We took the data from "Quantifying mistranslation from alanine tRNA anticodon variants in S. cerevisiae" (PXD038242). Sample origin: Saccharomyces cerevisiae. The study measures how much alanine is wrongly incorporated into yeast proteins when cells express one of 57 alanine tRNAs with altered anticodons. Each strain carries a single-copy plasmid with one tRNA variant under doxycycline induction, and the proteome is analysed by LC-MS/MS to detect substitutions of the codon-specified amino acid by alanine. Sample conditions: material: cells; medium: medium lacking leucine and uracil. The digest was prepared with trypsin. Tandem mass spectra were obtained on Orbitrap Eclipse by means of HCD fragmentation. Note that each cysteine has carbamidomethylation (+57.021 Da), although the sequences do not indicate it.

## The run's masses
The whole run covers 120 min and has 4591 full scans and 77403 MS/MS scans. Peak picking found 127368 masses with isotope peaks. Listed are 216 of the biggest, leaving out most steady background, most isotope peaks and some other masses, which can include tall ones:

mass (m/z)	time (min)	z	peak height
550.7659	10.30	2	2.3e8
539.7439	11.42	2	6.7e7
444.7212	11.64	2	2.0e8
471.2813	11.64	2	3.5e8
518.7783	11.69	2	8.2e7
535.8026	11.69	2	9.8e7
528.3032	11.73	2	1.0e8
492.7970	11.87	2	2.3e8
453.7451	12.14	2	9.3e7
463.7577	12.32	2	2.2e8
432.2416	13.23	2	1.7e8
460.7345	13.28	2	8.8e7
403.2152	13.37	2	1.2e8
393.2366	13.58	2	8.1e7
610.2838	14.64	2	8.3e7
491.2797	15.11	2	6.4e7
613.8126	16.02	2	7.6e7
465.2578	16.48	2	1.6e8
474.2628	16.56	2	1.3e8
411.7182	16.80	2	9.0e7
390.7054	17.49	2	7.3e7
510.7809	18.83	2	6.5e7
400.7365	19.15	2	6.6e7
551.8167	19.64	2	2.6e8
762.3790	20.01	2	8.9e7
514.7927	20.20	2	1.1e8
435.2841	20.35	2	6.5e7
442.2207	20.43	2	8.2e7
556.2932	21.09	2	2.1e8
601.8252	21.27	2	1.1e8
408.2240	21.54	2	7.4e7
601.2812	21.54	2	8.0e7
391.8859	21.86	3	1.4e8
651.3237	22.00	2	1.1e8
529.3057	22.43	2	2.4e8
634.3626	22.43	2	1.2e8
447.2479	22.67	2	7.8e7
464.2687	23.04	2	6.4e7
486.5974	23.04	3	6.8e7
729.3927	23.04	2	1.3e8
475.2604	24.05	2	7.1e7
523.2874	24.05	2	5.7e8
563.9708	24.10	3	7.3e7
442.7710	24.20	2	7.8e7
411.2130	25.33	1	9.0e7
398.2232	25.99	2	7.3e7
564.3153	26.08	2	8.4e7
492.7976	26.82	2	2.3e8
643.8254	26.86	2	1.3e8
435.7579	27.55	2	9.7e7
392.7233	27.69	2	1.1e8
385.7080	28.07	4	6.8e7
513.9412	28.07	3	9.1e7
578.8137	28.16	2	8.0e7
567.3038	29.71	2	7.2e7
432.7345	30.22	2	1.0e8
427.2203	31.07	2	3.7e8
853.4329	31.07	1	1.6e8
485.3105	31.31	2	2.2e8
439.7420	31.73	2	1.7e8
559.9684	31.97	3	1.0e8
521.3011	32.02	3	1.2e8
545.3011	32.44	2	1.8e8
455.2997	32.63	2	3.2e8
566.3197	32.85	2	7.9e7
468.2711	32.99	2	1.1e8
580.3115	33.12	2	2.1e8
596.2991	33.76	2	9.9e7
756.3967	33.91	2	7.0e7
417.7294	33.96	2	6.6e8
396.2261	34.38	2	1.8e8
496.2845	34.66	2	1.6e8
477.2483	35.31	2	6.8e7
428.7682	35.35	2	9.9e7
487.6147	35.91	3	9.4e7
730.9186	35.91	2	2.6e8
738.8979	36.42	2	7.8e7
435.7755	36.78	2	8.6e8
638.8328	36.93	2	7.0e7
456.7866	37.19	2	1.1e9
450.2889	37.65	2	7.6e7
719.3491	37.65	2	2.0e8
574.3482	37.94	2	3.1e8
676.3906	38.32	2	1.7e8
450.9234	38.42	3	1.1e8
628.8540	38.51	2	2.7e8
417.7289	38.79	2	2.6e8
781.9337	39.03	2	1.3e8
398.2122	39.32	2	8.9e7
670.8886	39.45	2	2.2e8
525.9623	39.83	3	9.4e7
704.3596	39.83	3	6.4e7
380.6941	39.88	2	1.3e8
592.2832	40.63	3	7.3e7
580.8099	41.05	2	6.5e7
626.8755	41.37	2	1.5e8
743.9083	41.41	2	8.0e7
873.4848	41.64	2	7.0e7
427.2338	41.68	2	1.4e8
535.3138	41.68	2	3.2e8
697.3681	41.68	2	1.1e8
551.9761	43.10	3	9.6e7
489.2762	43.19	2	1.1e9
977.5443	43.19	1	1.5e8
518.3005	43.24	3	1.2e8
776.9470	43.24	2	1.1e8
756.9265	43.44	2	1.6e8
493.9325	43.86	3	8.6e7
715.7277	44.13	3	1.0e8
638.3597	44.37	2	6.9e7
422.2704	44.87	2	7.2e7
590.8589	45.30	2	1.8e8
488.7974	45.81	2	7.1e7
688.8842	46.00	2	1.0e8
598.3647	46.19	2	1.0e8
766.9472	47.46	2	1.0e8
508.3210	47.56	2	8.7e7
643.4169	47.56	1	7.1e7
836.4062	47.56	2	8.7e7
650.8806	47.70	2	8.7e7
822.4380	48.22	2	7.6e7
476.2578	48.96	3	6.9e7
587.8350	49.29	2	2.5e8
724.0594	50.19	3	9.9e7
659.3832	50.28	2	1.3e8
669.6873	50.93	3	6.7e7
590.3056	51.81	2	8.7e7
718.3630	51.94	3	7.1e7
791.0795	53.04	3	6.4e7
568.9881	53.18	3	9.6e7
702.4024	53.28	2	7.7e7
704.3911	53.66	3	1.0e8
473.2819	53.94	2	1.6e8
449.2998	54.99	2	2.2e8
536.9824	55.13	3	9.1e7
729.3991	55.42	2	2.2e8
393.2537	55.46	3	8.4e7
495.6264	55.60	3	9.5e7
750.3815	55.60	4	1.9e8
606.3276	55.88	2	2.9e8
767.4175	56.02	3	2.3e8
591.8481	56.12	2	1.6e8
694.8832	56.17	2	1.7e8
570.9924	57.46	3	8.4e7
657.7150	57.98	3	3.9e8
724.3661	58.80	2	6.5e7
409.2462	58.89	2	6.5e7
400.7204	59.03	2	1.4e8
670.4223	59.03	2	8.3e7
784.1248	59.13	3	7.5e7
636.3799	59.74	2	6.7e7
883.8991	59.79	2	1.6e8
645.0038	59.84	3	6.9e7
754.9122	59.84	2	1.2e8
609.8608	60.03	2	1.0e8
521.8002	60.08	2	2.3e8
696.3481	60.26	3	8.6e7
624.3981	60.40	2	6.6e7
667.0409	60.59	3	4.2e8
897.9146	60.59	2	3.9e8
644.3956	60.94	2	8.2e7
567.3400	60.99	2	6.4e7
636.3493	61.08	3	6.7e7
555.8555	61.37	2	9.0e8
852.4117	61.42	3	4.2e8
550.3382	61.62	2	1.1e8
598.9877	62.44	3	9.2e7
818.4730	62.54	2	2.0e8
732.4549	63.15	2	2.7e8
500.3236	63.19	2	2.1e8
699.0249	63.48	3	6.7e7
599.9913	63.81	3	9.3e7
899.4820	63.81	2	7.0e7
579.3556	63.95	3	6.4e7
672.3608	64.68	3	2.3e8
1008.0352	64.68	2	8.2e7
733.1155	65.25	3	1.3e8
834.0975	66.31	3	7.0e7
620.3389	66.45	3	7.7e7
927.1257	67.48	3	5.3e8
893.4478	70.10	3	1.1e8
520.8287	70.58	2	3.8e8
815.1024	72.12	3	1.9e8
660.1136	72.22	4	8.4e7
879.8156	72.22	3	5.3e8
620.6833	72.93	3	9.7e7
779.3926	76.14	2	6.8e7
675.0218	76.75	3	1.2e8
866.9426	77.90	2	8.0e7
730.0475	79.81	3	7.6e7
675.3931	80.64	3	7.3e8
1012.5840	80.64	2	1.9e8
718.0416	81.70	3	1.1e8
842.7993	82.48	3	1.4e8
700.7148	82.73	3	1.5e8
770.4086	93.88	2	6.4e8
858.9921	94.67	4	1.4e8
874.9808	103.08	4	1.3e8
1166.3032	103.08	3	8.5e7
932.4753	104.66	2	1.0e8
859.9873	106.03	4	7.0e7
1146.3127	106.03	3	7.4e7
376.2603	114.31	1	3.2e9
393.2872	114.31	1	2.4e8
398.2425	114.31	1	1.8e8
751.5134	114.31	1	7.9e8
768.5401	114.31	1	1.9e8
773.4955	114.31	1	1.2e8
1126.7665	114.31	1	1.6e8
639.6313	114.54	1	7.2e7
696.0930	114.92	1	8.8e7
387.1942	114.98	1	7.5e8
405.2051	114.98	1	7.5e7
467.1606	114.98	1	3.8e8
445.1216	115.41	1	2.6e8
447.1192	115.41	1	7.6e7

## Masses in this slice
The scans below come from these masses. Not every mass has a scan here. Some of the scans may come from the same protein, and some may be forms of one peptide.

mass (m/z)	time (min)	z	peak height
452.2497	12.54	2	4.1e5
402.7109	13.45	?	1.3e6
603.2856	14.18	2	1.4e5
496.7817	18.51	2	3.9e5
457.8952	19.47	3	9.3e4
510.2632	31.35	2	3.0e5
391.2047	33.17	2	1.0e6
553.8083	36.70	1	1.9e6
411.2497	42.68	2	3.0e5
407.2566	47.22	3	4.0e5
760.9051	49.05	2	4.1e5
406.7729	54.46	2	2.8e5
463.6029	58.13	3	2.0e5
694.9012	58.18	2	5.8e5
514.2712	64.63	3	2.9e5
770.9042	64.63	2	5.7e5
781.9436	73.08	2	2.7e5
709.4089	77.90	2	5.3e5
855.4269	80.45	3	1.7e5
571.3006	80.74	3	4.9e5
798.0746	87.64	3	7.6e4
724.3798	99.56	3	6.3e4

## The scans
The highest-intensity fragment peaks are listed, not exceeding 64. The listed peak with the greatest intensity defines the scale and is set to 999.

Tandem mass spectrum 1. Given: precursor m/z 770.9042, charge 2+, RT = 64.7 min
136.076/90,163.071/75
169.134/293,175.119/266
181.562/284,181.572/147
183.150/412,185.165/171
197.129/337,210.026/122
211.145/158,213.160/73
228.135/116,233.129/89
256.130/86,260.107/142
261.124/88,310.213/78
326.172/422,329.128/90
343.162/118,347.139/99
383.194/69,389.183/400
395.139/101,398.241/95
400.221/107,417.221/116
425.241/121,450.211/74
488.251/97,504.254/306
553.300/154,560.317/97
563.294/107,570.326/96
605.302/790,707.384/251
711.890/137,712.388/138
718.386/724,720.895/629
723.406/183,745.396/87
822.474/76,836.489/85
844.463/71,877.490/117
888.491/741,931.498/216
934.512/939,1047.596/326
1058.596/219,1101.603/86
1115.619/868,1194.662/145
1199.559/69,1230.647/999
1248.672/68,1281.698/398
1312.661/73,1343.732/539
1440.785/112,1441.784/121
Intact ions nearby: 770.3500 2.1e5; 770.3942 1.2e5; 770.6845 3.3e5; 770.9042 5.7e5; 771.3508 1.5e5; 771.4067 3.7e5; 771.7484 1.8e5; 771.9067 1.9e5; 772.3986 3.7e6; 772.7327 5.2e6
Potential peptides:
* VCSFLGK(ac)FNK(ac)TR (0.90)
Protein: Peroxisomal membrane protein PEX25 (PEX25, Q02969)
Marked peaks: 175.119 y1+ | 260.107 b2+ | 329.128 b3-H2O+ | 347.139 b3+ | 560.317 y4+ | 707.384 y5+ | 877.490 y6+ | 934.512 y7+ | 1047.596 y8+ | 1194.662 y9+ | 1281.698 y10+

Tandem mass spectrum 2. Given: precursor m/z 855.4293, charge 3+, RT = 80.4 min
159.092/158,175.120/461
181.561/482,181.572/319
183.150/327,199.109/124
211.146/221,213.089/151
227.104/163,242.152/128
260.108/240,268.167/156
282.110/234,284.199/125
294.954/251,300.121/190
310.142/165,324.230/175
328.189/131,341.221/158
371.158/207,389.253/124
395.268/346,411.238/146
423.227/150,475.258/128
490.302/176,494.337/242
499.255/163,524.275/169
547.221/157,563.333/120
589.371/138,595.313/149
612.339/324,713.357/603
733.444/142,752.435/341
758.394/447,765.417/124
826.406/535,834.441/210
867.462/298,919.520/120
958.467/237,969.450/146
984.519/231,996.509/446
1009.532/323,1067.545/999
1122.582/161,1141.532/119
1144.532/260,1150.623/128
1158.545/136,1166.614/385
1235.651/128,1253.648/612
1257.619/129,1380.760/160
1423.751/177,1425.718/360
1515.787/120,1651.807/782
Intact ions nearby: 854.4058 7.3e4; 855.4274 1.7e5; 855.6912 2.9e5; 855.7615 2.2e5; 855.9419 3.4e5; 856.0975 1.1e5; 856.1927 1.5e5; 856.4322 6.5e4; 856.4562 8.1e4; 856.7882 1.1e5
Potential peptides:
* MQESAPPDITAK(ac)SVAEDYVTTLR (0.99)
Protein: Cell morphogenesis protein PAG1 (TAO3, P40468)
Marked peaks: 175.120 y1+ | 260.108 b2+ | 310.142 int PPD | 389.253 y3+ | 423.227 int PPDI | 490.302 y4+ | 524.275 int PPDIT | 547.221 b5+ | 589.371 y5+ | 595.313 int PPDITA | 752.435 y6+ | 867.462 y7+ | 969.450 b9+ | 996.509 y8+ | 1009.532 y18++ | 1067.545 y9+ | 1141.532 b11+ | 1166.614 y10+ | 1253.648 y11+ | 1423.751 y12+

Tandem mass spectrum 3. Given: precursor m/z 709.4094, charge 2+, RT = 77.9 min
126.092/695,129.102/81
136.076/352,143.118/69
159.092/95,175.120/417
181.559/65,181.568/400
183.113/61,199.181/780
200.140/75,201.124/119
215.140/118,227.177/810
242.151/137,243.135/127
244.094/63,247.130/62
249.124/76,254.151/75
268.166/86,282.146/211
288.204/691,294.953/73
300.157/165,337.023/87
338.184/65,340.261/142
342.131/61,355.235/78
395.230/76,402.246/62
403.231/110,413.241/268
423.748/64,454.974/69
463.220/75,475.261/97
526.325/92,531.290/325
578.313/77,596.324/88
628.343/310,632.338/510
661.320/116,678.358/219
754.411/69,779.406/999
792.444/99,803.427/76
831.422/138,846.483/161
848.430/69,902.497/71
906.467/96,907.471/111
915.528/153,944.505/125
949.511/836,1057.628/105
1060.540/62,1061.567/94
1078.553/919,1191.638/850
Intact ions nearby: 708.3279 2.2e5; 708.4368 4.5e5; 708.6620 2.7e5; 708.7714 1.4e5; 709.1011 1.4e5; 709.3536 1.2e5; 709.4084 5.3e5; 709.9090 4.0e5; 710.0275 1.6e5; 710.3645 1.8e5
Potential peptides:
* LLLEK(ac)FTQDIR (0.99)
Protein: Polynucleotide 5'-hydroxyl-kinase GRC3 (GRC3, Q07845)
Marked peaks: 126.092 immonium K(ac)-NH3 | 143.118 immonium K(ac) | 175.120 y1+ | 199.181 a2+ | 215.140 int LE-CO | 227.177 b2+ | 243.135 int LE | 244.094 int QD | 249.124 int FT | 282.146 int EK(ac)-H2O | 288.204 y2+ | 300.157 int EK(ac) | 340.261 b3+ | 395.230 int LEK(ac)-H2O | 403.231 y3+ | 413.241 int LEK(ac) | 475.261 y7++ | 526.325 int LLEK(ac) | 531.290 y4+ | 596.324 y9++ | 632.338 y5+ | 779.406 y6+ | 949.511 y7+ | 1060.540 y8-H2O+ | 1078.553 y8+ | 1191.638 y9+

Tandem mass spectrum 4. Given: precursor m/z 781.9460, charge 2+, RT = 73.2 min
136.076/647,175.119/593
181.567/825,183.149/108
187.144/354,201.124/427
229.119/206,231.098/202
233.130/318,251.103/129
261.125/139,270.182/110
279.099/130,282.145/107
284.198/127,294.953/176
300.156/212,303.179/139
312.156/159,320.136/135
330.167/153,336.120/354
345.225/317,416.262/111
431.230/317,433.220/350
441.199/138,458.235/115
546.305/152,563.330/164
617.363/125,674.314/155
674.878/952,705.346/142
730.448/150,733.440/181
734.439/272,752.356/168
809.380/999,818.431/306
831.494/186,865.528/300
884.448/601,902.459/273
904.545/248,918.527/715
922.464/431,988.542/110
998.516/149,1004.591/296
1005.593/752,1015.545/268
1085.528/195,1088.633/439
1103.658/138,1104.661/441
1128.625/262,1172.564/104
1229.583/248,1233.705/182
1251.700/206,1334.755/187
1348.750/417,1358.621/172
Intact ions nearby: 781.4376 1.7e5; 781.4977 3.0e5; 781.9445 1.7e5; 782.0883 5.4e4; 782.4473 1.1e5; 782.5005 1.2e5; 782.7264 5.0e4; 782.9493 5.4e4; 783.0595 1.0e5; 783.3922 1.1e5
Potential peptides:
* TIPYK(ac)STIEILSR (0.99)
Protein: Cell morphogenesis protein PAG1 (TAO3, P40468)
Marked peaks: 136.076 immonium Y | 175.119 y1+ | 187.144 a2+ | 284.198 a3+ | 431.230 int PYK(ac) | 617.363 y5+ | 674.878 y11++ | 730.448 y6+ | 831.494 y7+ | 918.527 y8+ | 1088.633 y9+ | 1251.700 y10+ | 1348.750 y11+

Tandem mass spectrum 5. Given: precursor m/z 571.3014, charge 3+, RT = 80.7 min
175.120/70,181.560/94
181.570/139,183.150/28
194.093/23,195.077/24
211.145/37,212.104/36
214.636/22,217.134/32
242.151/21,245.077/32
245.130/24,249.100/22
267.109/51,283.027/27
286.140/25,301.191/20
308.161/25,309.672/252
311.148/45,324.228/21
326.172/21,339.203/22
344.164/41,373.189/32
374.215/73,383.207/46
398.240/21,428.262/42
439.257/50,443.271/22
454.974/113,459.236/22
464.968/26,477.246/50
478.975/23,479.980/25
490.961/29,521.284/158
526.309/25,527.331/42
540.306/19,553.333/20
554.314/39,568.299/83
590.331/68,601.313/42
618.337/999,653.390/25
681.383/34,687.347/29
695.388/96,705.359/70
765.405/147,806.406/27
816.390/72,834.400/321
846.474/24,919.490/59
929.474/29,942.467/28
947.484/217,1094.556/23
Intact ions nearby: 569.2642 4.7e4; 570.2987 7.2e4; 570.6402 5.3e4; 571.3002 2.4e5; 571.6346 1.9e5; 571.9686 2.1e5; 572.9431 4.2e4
Potential peptides:
* EHPLIDELFPFQAR (0.99)
Protein: Cell morphogenesis protein PAG1 (TAO3, P40468)
Marked peaks: 175.120 y1+ | 183.150 int PL-CO | 211.145 int PL | 217.134 int FP-CO | 245.077 int DE | 245.130 int FP | 249.100 b2-H2O+ | 267.109 b2+ | 309.672 y5++ | 324.228 int PLI | 373.189 int PFQ | 374.215 y3+ | 383.207 y6++ | 439.257 int PLID | 459.236 b4-H2O+ | 477.246 b4+ | 521.284 y4+ | 568.299 int PLIDE | 590.331 b5+ | 601.313 y5-NH3+ | 618.337 y5+ | 681.383 int PLIDEL | 687.347 b6-H2O+ | 705.359 b6+ | 765.405 y6+ | 806.406 a7+ | 816.390 b7-H2O+ | 834.400 b7+ | 919.490 a8+ | 929.474 b8-H2O+ | 947.484 b8+ | 1094.556 b9+

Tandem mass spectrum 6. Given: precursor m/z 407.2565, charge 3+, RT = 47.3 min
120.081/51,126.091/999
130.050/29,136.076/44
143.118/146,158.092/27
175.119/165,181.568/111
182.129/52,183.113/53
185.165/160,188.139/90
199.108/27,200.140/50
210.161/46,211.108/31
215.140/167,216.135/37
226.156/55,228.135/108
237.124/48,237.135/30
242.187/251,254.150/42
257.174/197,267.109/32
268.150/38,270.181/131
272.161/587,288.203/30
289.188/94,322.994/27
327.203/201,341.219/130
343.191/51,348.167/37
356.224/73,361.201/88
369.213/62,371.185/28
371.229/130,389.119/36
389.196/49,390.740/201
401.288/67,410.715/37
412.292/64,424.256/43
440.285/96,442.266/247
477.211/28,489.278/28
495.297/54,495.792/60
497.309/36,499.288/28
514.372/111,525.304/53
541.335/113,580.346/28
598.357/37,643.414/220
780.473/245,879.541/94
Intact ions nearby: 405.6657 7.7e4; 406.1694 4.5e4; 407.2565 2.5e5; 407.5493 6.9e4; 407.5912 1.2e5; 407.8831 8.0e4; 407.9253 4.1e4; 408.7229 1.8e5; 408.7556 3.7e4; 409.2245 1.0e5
Potential peptides:
* LVQVHEIILR (0.99)
Protein: Cell morphogenesis protein PAG1 (TAO3, P40468)
Marked peaks: 158.092 y1-NH3+ | 175.119 y1+ | 185.165 a2+ | 288.203 y2+ | 327.203 int VQV | 341.219 b3+ | 390.740 y6++ | 401.288 y3+ | 412.292 a4+ | 440.285 b4+ | 495.297 y8-H2O++ | 495.792 y8-NH3++ | 514.372 y4+ | 643.414 y5+ | 780.473 y6+ | 879.541 y7+

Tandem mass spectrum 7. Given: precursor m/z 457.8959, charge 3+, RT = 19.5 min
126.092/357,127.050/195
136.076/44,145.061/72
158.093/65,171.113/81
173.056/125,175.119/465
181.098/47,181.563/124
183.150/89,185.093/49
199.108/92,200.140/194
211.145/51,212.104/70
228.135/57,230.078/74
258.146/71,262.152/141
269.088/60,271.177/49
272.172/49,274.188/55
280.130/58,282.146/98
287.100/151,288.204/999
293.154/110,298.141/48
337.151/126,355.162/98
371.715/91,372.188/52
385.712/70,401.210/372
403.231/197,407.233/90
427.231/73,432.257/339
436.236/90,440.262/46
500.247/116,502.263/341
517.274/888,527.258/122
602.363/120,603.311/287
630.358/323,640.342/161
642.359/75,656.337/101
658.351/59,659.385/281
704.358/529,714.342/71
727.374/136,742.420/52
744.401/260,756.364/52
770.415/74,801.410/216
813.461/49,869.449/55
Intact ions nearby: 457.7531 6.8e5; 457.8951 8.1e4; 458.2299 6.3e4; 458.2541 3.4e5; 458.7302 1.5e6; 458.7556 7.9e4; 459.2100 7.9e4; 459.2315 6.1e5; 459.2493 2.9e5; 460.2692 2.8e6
Potential peptides:
* TTYHLLHESDR (0.90)
Protein: Polynucleotide 5'-hydroxyl-kinase GRC3 (GRC3, Q07845)
Marked peaks: 136.076 immonium Y | 158.093 y1-NH3+ | 175.119 y1+ | 185.093 b2-H2O+ | 756.364 y6+ | 869.449 y7+
Likely interfering peptide: LPTTPTER (2+, m/z 457.75): 211.145 b2+ | 502.263 y4+ | 603.311 y5+ | 704.358 y6+ | 801.410 y7+

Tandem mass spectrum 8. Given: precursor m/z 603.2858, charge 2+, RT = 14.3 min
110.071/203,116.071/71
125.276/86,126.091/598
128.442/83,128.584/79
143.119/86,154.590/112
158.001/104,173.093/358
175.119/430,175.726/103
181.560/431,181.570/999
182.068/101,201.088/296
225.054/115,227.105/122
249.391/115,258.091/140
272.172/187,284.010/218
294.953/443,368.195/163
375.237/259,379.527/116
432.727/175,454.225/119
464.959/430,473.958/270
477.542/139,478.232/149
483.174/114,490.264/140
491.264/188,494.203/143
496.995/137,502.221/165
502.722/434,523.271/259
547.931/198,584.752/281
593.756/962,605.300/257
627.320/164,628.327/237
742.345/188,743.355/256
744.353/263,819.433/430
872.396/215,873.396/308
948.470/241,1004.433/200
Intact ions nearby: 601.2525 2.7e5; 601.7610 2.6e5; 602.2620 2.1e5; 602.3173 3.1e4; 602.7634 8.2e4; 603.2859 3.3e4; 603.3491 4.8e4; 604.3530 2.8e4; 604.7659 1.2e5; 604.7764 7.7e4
Potential peptides:
* CPETLNNTTR (0.90)
Protein: Cell morphogenesis protein PAG1 (TAO3, P40468)
Marked peaks: 175.119 y1+ | 258.091 b2+ | 491.264 y4+ | 523.271 y9++ | 605.300 y5+ | 819.433 y7+ | 948.470 y8+
Likely interfering peptide: EAMEDHDLSR (2+, m/z 601.76): 201.088 b2+ | 375.237 y3+ | 490.264 y4+ | 627.320 y5+ | 742.345 y6+

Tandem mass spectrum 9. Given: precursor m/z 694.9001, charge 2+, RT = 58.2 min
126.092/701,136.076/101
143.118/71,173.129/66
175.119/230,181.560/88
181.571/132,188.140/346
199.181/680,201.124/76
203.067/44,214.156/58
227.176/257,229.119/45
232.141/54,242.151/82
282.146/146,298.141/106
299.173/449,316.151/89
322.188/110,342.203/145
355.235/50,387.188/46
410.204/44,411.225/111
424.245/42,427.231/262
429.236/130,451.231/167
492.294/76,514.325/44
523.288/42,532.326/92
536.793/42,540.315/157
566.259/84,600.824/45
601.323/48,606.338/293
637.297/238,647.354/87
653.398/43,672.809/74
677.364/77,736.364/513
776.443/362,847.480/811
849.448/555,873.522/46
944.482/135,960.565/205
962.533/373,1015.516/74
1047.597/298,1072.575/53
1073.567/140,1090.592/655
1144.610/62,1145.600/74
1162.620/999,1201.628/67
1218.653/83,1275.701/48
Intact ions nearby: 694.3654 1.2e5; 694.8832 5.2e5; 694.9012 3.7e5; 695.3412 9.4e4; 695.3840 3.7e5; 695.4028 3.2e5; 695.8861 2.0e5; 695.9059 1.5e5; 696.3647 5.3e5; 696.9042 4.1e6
Potential peptides:
* LIDSLAK(ac)NK(ac)FR (0.90)
Protein: Cell morphogenesis protein PAG1 (TAO3, P40468)
Marked peaks: 126.092 immonium K(ac)-NH3 | 143.118 immonium K(ac) | 173.129 int SL-CO | 175.119 y1+ | 199.181 a2+ | 201.124 int SL | 203.067 int DS | 214.156 int AK(ac)-CO | 227.176 b2+ | 229.119 int ID | 242.151 int AK(ac) | 298.141 int IDS-H2O | 316.151 int IDS | 322.188 y2+ | 342.203 b3+ | 355.235 int LAK(ac) | 387.188 int DSLA | 411.225 b4-H2O+ | 424.245 y6++ | 429.236 b4+ | 492.294 y3+ | 606.338 y4+ | 776.443 y5+ | 847.480 y6+ | 960.565 y7+ | 1047.597 y8+ | 1144.610 y9-H2O+ | 1145.600 y9-NH3+ | 1162.620 y9+ | 1275.701 y10+

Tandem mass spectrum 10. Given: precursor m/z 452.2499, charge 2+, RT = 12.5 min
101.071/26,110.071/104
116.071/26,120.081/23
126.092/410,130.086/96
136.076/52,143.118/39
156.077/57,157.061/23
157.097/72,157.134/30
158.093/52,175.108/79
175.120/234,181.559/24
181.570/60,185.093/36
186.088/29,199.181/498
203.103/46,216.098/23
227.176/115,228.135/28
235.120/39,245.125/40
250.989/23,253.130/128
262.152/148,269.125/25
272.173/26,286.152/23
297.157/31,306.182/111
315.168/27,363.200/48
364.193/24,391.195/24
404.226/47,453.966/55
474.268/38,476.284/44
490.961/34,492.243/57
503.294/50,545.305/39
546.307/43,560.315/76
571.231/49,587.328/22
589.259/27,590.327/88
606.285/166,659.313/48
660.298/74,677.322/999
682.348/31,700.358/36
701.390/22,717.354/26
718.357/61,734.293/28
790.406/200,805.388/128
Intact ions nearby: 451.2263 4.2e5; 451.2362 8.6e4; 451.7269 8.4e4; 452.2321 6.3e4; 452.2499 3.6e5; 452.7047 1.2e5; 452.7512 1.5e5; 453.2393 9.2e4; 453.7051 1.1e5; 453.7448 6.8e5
Potential peptides:
* IIANTESR (0.99)
Protein: Cell morphogenesis protein PAG1 (TAO3, P40468)
Marked peaks: 158.093 y1-NH3+ | 175.120 y1+ | 186.088 int AN | 199.181 a2+ | 216.098 int NT | 227.176 b2+ | 245.125 y2-NH3+ | 262.152 y2+ | 391.195 y3+ | 492.243 y4+ | 589.259 y5-NH3+ | 606.285 y5+ | 659.313 y6-H2O+ | 660.298 y6-NH3+ | 677.322 y6+ | 790.406 y7+

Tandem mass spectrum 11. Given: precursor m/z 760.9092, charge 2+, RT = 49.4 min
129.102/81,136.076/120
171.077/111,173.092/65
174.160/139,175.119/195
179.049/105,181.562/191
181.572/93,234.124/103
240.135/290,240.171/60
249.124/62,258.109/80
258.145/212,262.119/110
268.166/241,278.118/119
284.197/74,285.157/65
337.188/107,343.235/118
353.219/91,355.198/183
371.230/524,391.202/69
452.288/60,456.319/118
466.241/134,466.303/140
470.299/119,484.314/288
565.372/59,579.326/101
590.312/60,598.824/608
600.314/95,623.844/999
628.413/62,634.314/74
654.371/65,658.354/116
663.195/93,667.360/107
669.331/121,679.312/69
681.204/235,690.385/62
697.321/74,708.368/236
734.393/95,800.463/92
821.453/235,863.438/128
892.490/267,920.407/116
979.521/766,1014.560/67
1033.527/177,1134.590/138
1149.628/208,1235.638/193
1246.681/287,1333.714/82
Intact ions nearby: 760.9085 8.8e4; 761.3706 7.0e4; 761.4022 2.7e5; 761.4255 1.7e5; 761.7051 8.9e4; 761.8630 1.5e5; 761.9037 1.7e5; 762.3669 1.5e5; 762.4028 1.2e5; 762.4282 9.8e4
Potential peptides:
* TAITTGIEFQK(ac)NR (0.90)
Protein: Cell morphogenesis protein PAG1 (TAO3, P40468)
Marked peaks: 173.092 b2+ | 175.119 y1+ | 268.166 b3-H2O+ | 734.393 y5+ | 863.438 y6+ | 1134.590 y9+ | 1235.638 y10+

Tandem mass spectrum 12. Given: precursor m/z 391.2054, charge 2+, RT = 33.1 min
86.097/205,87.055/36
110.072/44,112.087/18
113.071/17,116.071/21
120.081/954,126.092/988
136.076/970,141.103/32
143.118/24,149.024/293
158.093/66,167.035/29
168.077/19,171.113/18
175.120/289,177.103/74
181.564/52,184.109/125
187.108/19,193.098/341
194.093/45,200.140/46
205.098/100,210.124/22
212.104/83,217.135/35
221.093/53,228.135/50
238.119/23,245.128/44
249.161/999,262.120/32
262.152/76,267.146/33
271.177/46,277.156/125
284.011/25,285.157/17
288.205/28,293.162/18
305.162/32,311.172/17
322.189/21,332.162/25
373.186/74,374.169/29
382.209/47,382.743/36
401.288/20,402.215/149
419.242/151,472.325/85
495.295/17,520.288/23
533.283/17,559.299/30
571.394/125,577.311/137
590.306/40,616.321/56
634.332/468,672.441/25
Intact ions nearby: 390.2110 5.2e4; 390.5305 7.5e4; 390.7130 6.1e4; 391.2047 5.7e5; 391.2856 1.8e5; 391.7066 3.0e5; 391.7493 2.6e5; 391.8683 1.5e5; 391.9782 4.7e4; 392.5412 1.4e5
Potential peptides:
* FGGTPFR (0.99)
Protein: Peroxisomal membrane protein PEX25 (PEX25, Q02969)
Marked peaks: 112.087 immonium R-NH3 | 120.081 immonium F | 158.093 y1-NH3+ | 175.120 y1+ | 177.103 a2+ | 205.098 b2+ | 262.120 b3+ | 305.162 y2-NH3+ | 322.189 y2+ | 402.215 y3-NH3+ | 419.242 y3+ | 520.288 y4+ | 559.299 y5-H2O+ | 577.311 y5+ | 616.321 y6-H2O+ | 634.332 y6+

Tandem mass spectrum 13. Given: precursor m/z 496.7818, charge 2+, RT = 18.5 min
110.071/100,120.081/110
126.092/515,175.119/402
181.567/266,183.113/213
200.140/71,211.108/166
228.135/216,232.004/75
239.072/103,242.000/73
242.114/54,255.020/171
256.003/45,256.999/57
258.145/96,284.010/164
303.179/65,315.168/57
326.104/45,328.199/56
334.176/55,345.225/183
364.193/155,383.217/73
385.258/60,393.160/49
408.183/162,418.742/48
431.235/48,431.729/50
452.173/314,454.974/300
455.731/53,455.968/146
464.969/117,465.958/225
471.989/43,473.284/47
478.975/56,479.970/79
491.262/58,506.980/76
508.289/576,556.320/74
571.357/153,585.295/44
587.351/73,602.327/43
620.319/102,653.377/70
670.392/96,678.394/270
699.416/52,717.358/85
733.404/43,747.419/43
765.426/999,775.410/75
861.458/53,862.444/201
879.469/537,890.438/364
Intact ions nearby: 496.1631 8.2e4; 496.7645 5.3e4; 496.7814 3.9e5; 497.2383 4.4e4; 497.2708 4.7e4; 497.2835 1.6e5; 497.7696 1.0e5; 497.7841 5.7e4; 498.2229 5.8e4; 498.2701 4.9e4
Potential peptides:
* LNSK(ac)YK(ac)R (0.90)
Protein: Cell morphogenesis protein PAG1 (TAO3, P40468)
Marked peaks: 126.092 immonium K(ac)-NH3 | 175.119 y1+ | 200.140 a2+ | 211.108 b2-NH3+ | 228.135 b2+ | 258.145 int SK(ac) | 315.168 b3+ | 328.199 y2-NH3+ | 334.176 int K(ac)Y | 345.225 y2+ | 383.217 y5++ | 431.235 y6-H2O++ | 431.729 y6-NH3++ | 491.262 y3-NH3+ | 508.289 y3+ | 678.394 y4+ | 747.419 y5-H2O+ | 765.426 y5+ | 861.458 y6-H2O+ | 862.444 y6-NH3+ | 879.469 y6+

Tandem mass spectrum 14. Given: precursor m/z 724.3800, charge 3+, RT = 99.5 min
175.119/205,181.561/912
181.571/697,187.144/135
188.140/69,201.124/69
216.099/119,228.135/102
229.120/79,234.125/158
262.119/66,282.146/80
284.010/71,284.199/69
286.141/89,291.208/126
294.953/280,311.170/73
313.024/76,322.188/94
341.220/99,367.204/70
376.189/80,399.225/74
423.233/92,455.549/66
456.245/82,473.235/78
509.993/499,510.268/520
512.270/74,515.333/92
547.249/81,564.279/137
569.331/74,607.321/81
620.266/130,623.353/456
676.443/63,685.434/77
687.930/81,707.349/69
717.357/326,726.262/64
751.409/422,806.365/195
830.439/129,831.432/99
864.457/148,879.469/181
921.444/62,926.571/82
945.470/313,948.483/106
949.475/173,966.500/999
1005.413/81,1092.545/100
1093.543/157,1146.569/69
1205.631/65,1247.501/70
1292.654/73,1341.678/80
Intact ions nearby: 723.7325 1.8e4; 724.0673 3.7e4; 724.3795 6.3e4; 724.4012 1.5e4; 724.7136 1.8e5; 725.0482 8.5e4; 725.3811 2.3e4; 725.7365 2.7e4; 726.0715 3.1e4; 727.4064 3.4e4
Potential peptides:
* NFDK(ac)K(ac)IDFISQQLSTFR (0.80)
* other (0.20)
Protein: Peroxisomal membrane protein PEX25 (PEX25, Q02969), if the peptide is right
Marked peaks: 175.119 y1+ | 201.124 int IS | 216.099 int SQ | 229.120 int ID | 234.125 a2+ | 262.119 b2+ | 284.199 int K(ac)I | 286.141 int DK(ac) | 322.188 y2+ | 341.220 int K(ac)K(ac) | 367.204 y6-H2O++ | 376.189 int IDF | 399.225 int K(ac)ID | 423.233 y3+ | 456.245 int DK(ac)K(ac) | 473.235 b7++ | 510.268 y4+ | 547.249 b4+ | 569.331 int DK(ac)K(ac)I | 623.353 y5+ | 717.357 b5+ | 751.409 y6+ | 830.439 b6+ | 831.432 b13++ | 879.469 y7+ | 945.470 b7+ | 948.483 y8-H2O+ | 949.475 y8-NH3+ | 966.500 y8+ | 1092.545 b8+ | 1205.631 b9+ | 1292.654 b10+ | 1341.678 y11+

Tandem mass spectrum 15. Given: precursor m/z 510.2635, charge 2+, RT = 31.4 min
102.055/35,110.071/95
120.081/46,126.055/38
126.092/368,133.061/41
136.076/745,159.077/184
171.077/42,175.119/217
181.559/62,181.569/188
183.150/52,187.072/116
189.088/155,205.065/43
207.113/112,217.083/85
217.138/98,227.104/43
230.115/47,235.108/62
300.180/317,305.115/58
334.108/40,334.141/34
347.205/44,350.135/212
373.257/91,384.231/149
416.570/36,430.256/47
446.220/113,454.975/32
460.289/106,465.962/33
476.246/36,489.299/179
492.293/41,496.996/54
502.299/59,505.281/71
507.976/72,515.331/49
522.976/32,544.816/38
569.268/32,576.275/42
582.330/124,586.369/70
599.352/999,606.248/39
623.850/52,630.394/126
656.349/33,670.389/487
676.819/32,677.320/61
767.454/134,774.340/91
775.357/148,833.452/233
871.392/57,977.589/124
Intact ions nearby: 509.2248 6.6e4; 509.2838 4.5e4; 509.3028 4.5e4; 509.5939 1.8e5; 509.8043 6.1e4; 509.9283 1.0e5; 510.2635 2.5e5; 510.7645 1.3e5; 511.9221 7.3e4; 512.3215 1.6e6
Potential peptides:
* DAYAPEVVR (0.99)
Protein: Polynucleotide 5'-hydroxyl-kinase GRC3 (GRC3, Q07845)
Marked peaks: 102.055 immonium E | 136.076 immonium Y | 159.077 a2+ | 175.119 y1+ | 187.072 b2+ | 207.113 int AY-CO | 227.104 int PE | 235.108 int AY | 300.180 y5++ | 350.135 b3+ | 373.257 y3+ | 502.299 y4+ | 582.330 y5-NH3+ | 599.352 y5+ | 670.389 y6+ | 833.452 y7+

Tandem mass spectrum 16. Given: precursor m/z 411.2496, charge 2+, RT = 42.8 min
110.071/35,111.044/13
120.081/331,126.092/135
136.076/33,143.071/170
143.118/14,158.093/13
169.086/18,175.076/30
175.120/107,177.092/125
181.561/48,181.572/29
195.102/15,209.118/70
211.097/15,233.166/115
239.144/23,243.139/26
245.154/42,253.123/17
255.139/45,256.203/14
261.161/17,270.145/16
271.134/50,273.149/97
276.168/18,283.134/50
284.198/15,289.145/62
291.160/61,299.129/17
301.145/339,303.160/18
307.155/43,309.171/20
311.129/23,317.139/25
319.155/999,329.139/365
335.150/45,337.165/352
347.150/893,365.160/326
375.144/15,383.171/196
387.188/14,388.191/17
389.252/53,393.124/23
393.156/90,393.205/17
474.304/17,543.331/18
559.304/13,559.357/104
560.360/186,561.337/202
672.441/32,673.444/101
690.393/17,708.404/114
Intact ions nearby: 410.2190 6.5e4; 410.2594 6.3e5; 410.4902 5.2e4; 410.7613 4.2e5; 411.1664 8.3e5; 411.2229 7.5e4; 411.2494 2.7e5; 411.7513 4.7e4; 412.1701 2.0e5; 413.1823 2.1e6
Potential peptides:
* IFSSLVR (0.90)
Protein: Cell morphogenesis protein PAG1 (TAO3, P40468)
Marked peaks: 120.081 immonium F | 158.093 y1-NH3+ | 175.120 y1+ | 233.166 a2+ | 261.161 b2+ | 474.304 y4+ | 543.331 y5-H2O+ | 561.337 y5+ | 690.393 y6-H2O+ | 708.404 y6+

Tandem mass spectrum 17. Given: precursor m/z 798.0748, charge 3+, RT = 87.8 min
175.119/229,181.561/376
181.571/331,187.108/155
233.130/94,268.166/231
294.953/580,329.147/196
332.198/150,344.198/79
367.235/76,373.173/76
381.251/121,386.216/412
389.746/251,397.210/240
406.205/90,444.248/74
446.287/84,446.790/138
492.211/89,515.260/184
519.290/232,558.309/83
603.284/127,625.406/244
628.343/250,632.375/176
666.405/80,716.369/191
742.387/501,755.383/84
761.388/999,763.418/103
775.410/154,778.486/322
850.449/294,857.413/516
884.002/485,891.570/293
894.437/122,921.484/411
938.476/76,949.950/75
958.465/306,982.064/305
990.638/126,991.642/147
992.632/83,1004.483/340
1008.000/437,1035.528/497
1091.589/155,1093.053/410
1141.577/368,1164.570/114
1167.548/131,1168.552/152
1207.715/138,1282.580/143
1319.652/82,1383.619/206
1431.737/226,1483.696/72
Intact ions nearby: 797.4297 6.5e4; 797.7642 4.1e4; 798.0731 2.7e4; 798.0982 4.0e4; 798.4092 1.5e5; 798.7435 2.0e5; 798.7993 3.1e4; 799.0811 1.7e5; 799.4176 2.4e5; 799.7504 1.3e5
Potential peptides:
* DVNYLWK(ac)PK(ac)EPYFPLNER (0.85)
* other (0.15)
Protein: Polynucleotide 5'-hydroxyl-kinase GRC3 (GRC3, Q07845)
Marked peaks: 175.119 y1+ | 187.108 a2+ | 329.147 b3+ | 492.211 b4+ | 628.343 y5+ | 716.369 y11++ | 775.410 y6+ | 938.476 y7+ | 1035.528 y8+ | 1164.570 y9+ | 1431.737 y11+

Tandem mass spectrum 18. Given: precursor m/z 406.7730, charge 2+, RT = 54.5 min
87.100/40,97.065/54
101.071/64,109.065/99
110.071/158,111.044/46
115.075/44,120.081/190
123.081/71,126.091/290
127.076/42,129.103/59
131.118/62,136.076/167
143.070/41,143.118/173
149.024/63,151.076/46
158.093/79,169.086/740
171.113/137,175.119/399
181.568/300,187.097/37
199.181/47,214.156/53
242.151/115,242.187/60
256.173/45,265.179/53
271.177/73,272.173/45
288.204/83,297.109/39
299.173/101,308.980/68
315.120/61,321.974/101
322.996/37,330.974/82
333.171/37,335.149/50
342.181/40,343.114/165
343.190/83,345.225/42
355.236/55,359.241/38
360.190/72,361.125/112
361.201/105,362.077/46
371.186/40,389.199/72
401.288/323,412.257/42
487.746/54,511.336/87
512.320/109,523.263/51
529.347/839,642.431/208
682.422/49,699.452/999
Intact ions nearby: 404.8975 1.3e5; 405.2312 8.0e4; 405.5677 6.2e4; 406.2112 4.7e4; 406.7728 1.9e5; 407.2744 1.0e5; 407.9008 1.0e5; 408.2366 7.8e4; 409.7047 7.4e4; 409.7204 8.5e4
Potential peptides:
* LGIQILR (0.98)
Protein: Cell morphogenesis protein PAG1 (TAO3, P40468)
Marked peaks: 101.071 immonium Q | 143.118 a2+ | 158.093 y1-NH3+ | 171.113 b2+ | 175.119 y1+ | 214.156 int IQ-CO | 242.151 int IQ | 265.179 y4++ | 271.177 y2-NH3+ | 288.204 y2+ | 299.173 int GIQ | 355.236 int IQI | 401.288 y3+ | 412.257 b4+ | 511.336 y4-H2O+ | 512.320 y4-NH3+ | 529.347 y4+ | 642.431 y5+ | 682.422 y6-NH3+ | 699.452 y6+

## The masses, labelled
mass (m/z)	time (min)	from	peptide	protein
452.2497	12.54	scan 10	IIANTESR	TAO3
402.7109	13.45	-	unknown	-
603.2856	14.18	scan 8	CPETLNNTTR	TAO3
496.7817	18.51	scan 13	LNSK(ac)YK(ac)R	TAO3
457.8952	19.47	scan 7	TTYHLLHESDR	GRC3
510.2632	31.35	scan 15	DAYAPEVVR	GRC3
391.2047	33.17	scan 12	FGGTPFR	PEX25
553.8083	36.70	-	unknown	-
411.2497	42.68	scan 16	IFSSLVR	TAO3
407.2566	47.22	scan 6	LVQVHEIILR	TAO3
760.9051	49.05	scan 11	TAITTGIEFQK(ac)NR	TAO3
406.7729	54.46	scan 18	LGIQILR	TAO3
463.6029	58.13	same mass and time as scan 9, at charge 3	LIDSLAK(ac)NK(ac)FR	TAO3
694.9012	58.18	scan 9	LIDSLAK(ac)NK(ac)FR	TAO3
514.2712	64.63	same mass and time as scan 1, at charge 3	VCSFLGK(ac)FNK(ac)TR	PEX25
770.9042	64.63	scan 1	VCSFLGK(ac)FNK(ac)TR	PEX25
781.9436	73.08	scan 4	TIPYK(ac)STIEILSR	TAO3
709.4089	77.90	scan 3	LLLEK(ac)FTQDIR	GRC3
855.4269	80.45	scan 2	MQESAPPDITAK(ac)SVAEDYVTTLR	TAO3
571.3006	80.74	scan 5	EHPLIDELFPFQAR	TAO3
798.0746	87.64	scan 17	DVNYLWK(ac)PK(ac)EPYFPLNER	GRC3
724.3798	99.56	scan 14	NFDK(ac)K(ac)IDFISQQLSTFR (uncertain)	PEX25, if the peptide is right

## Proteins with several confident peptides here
- Scans 1 and 12: 2 peptides of Peroxisomal membrane protein PEX25 (PEX25, Q02969). These scans cover residues 173-191 of its 394 residues. Scan 14 may belong here too.
- Scans 2, 4, 5, 6, 8, 9, 10, 11, 13, 16 and 18: 11 peptides of Cell morphogenesis protein PAG1 (TAO3, P40468). These scans cover residues 129-151, 599-608, 802-814, 955-961, 1027-1033, 1081-1090, 1287-1300, 1338-1350, 1540-1546, 1993-2000 and 2046-2056 of its 2376 residues.
- Scans 3, 7, 15 and 17: 4 peptides of Polynucleotide 5'-hydroxyl-kinase GRC3 (GRC3, Q07845). These scans cover residues 184-212, 258-268 and 412-420 of its 632 residues.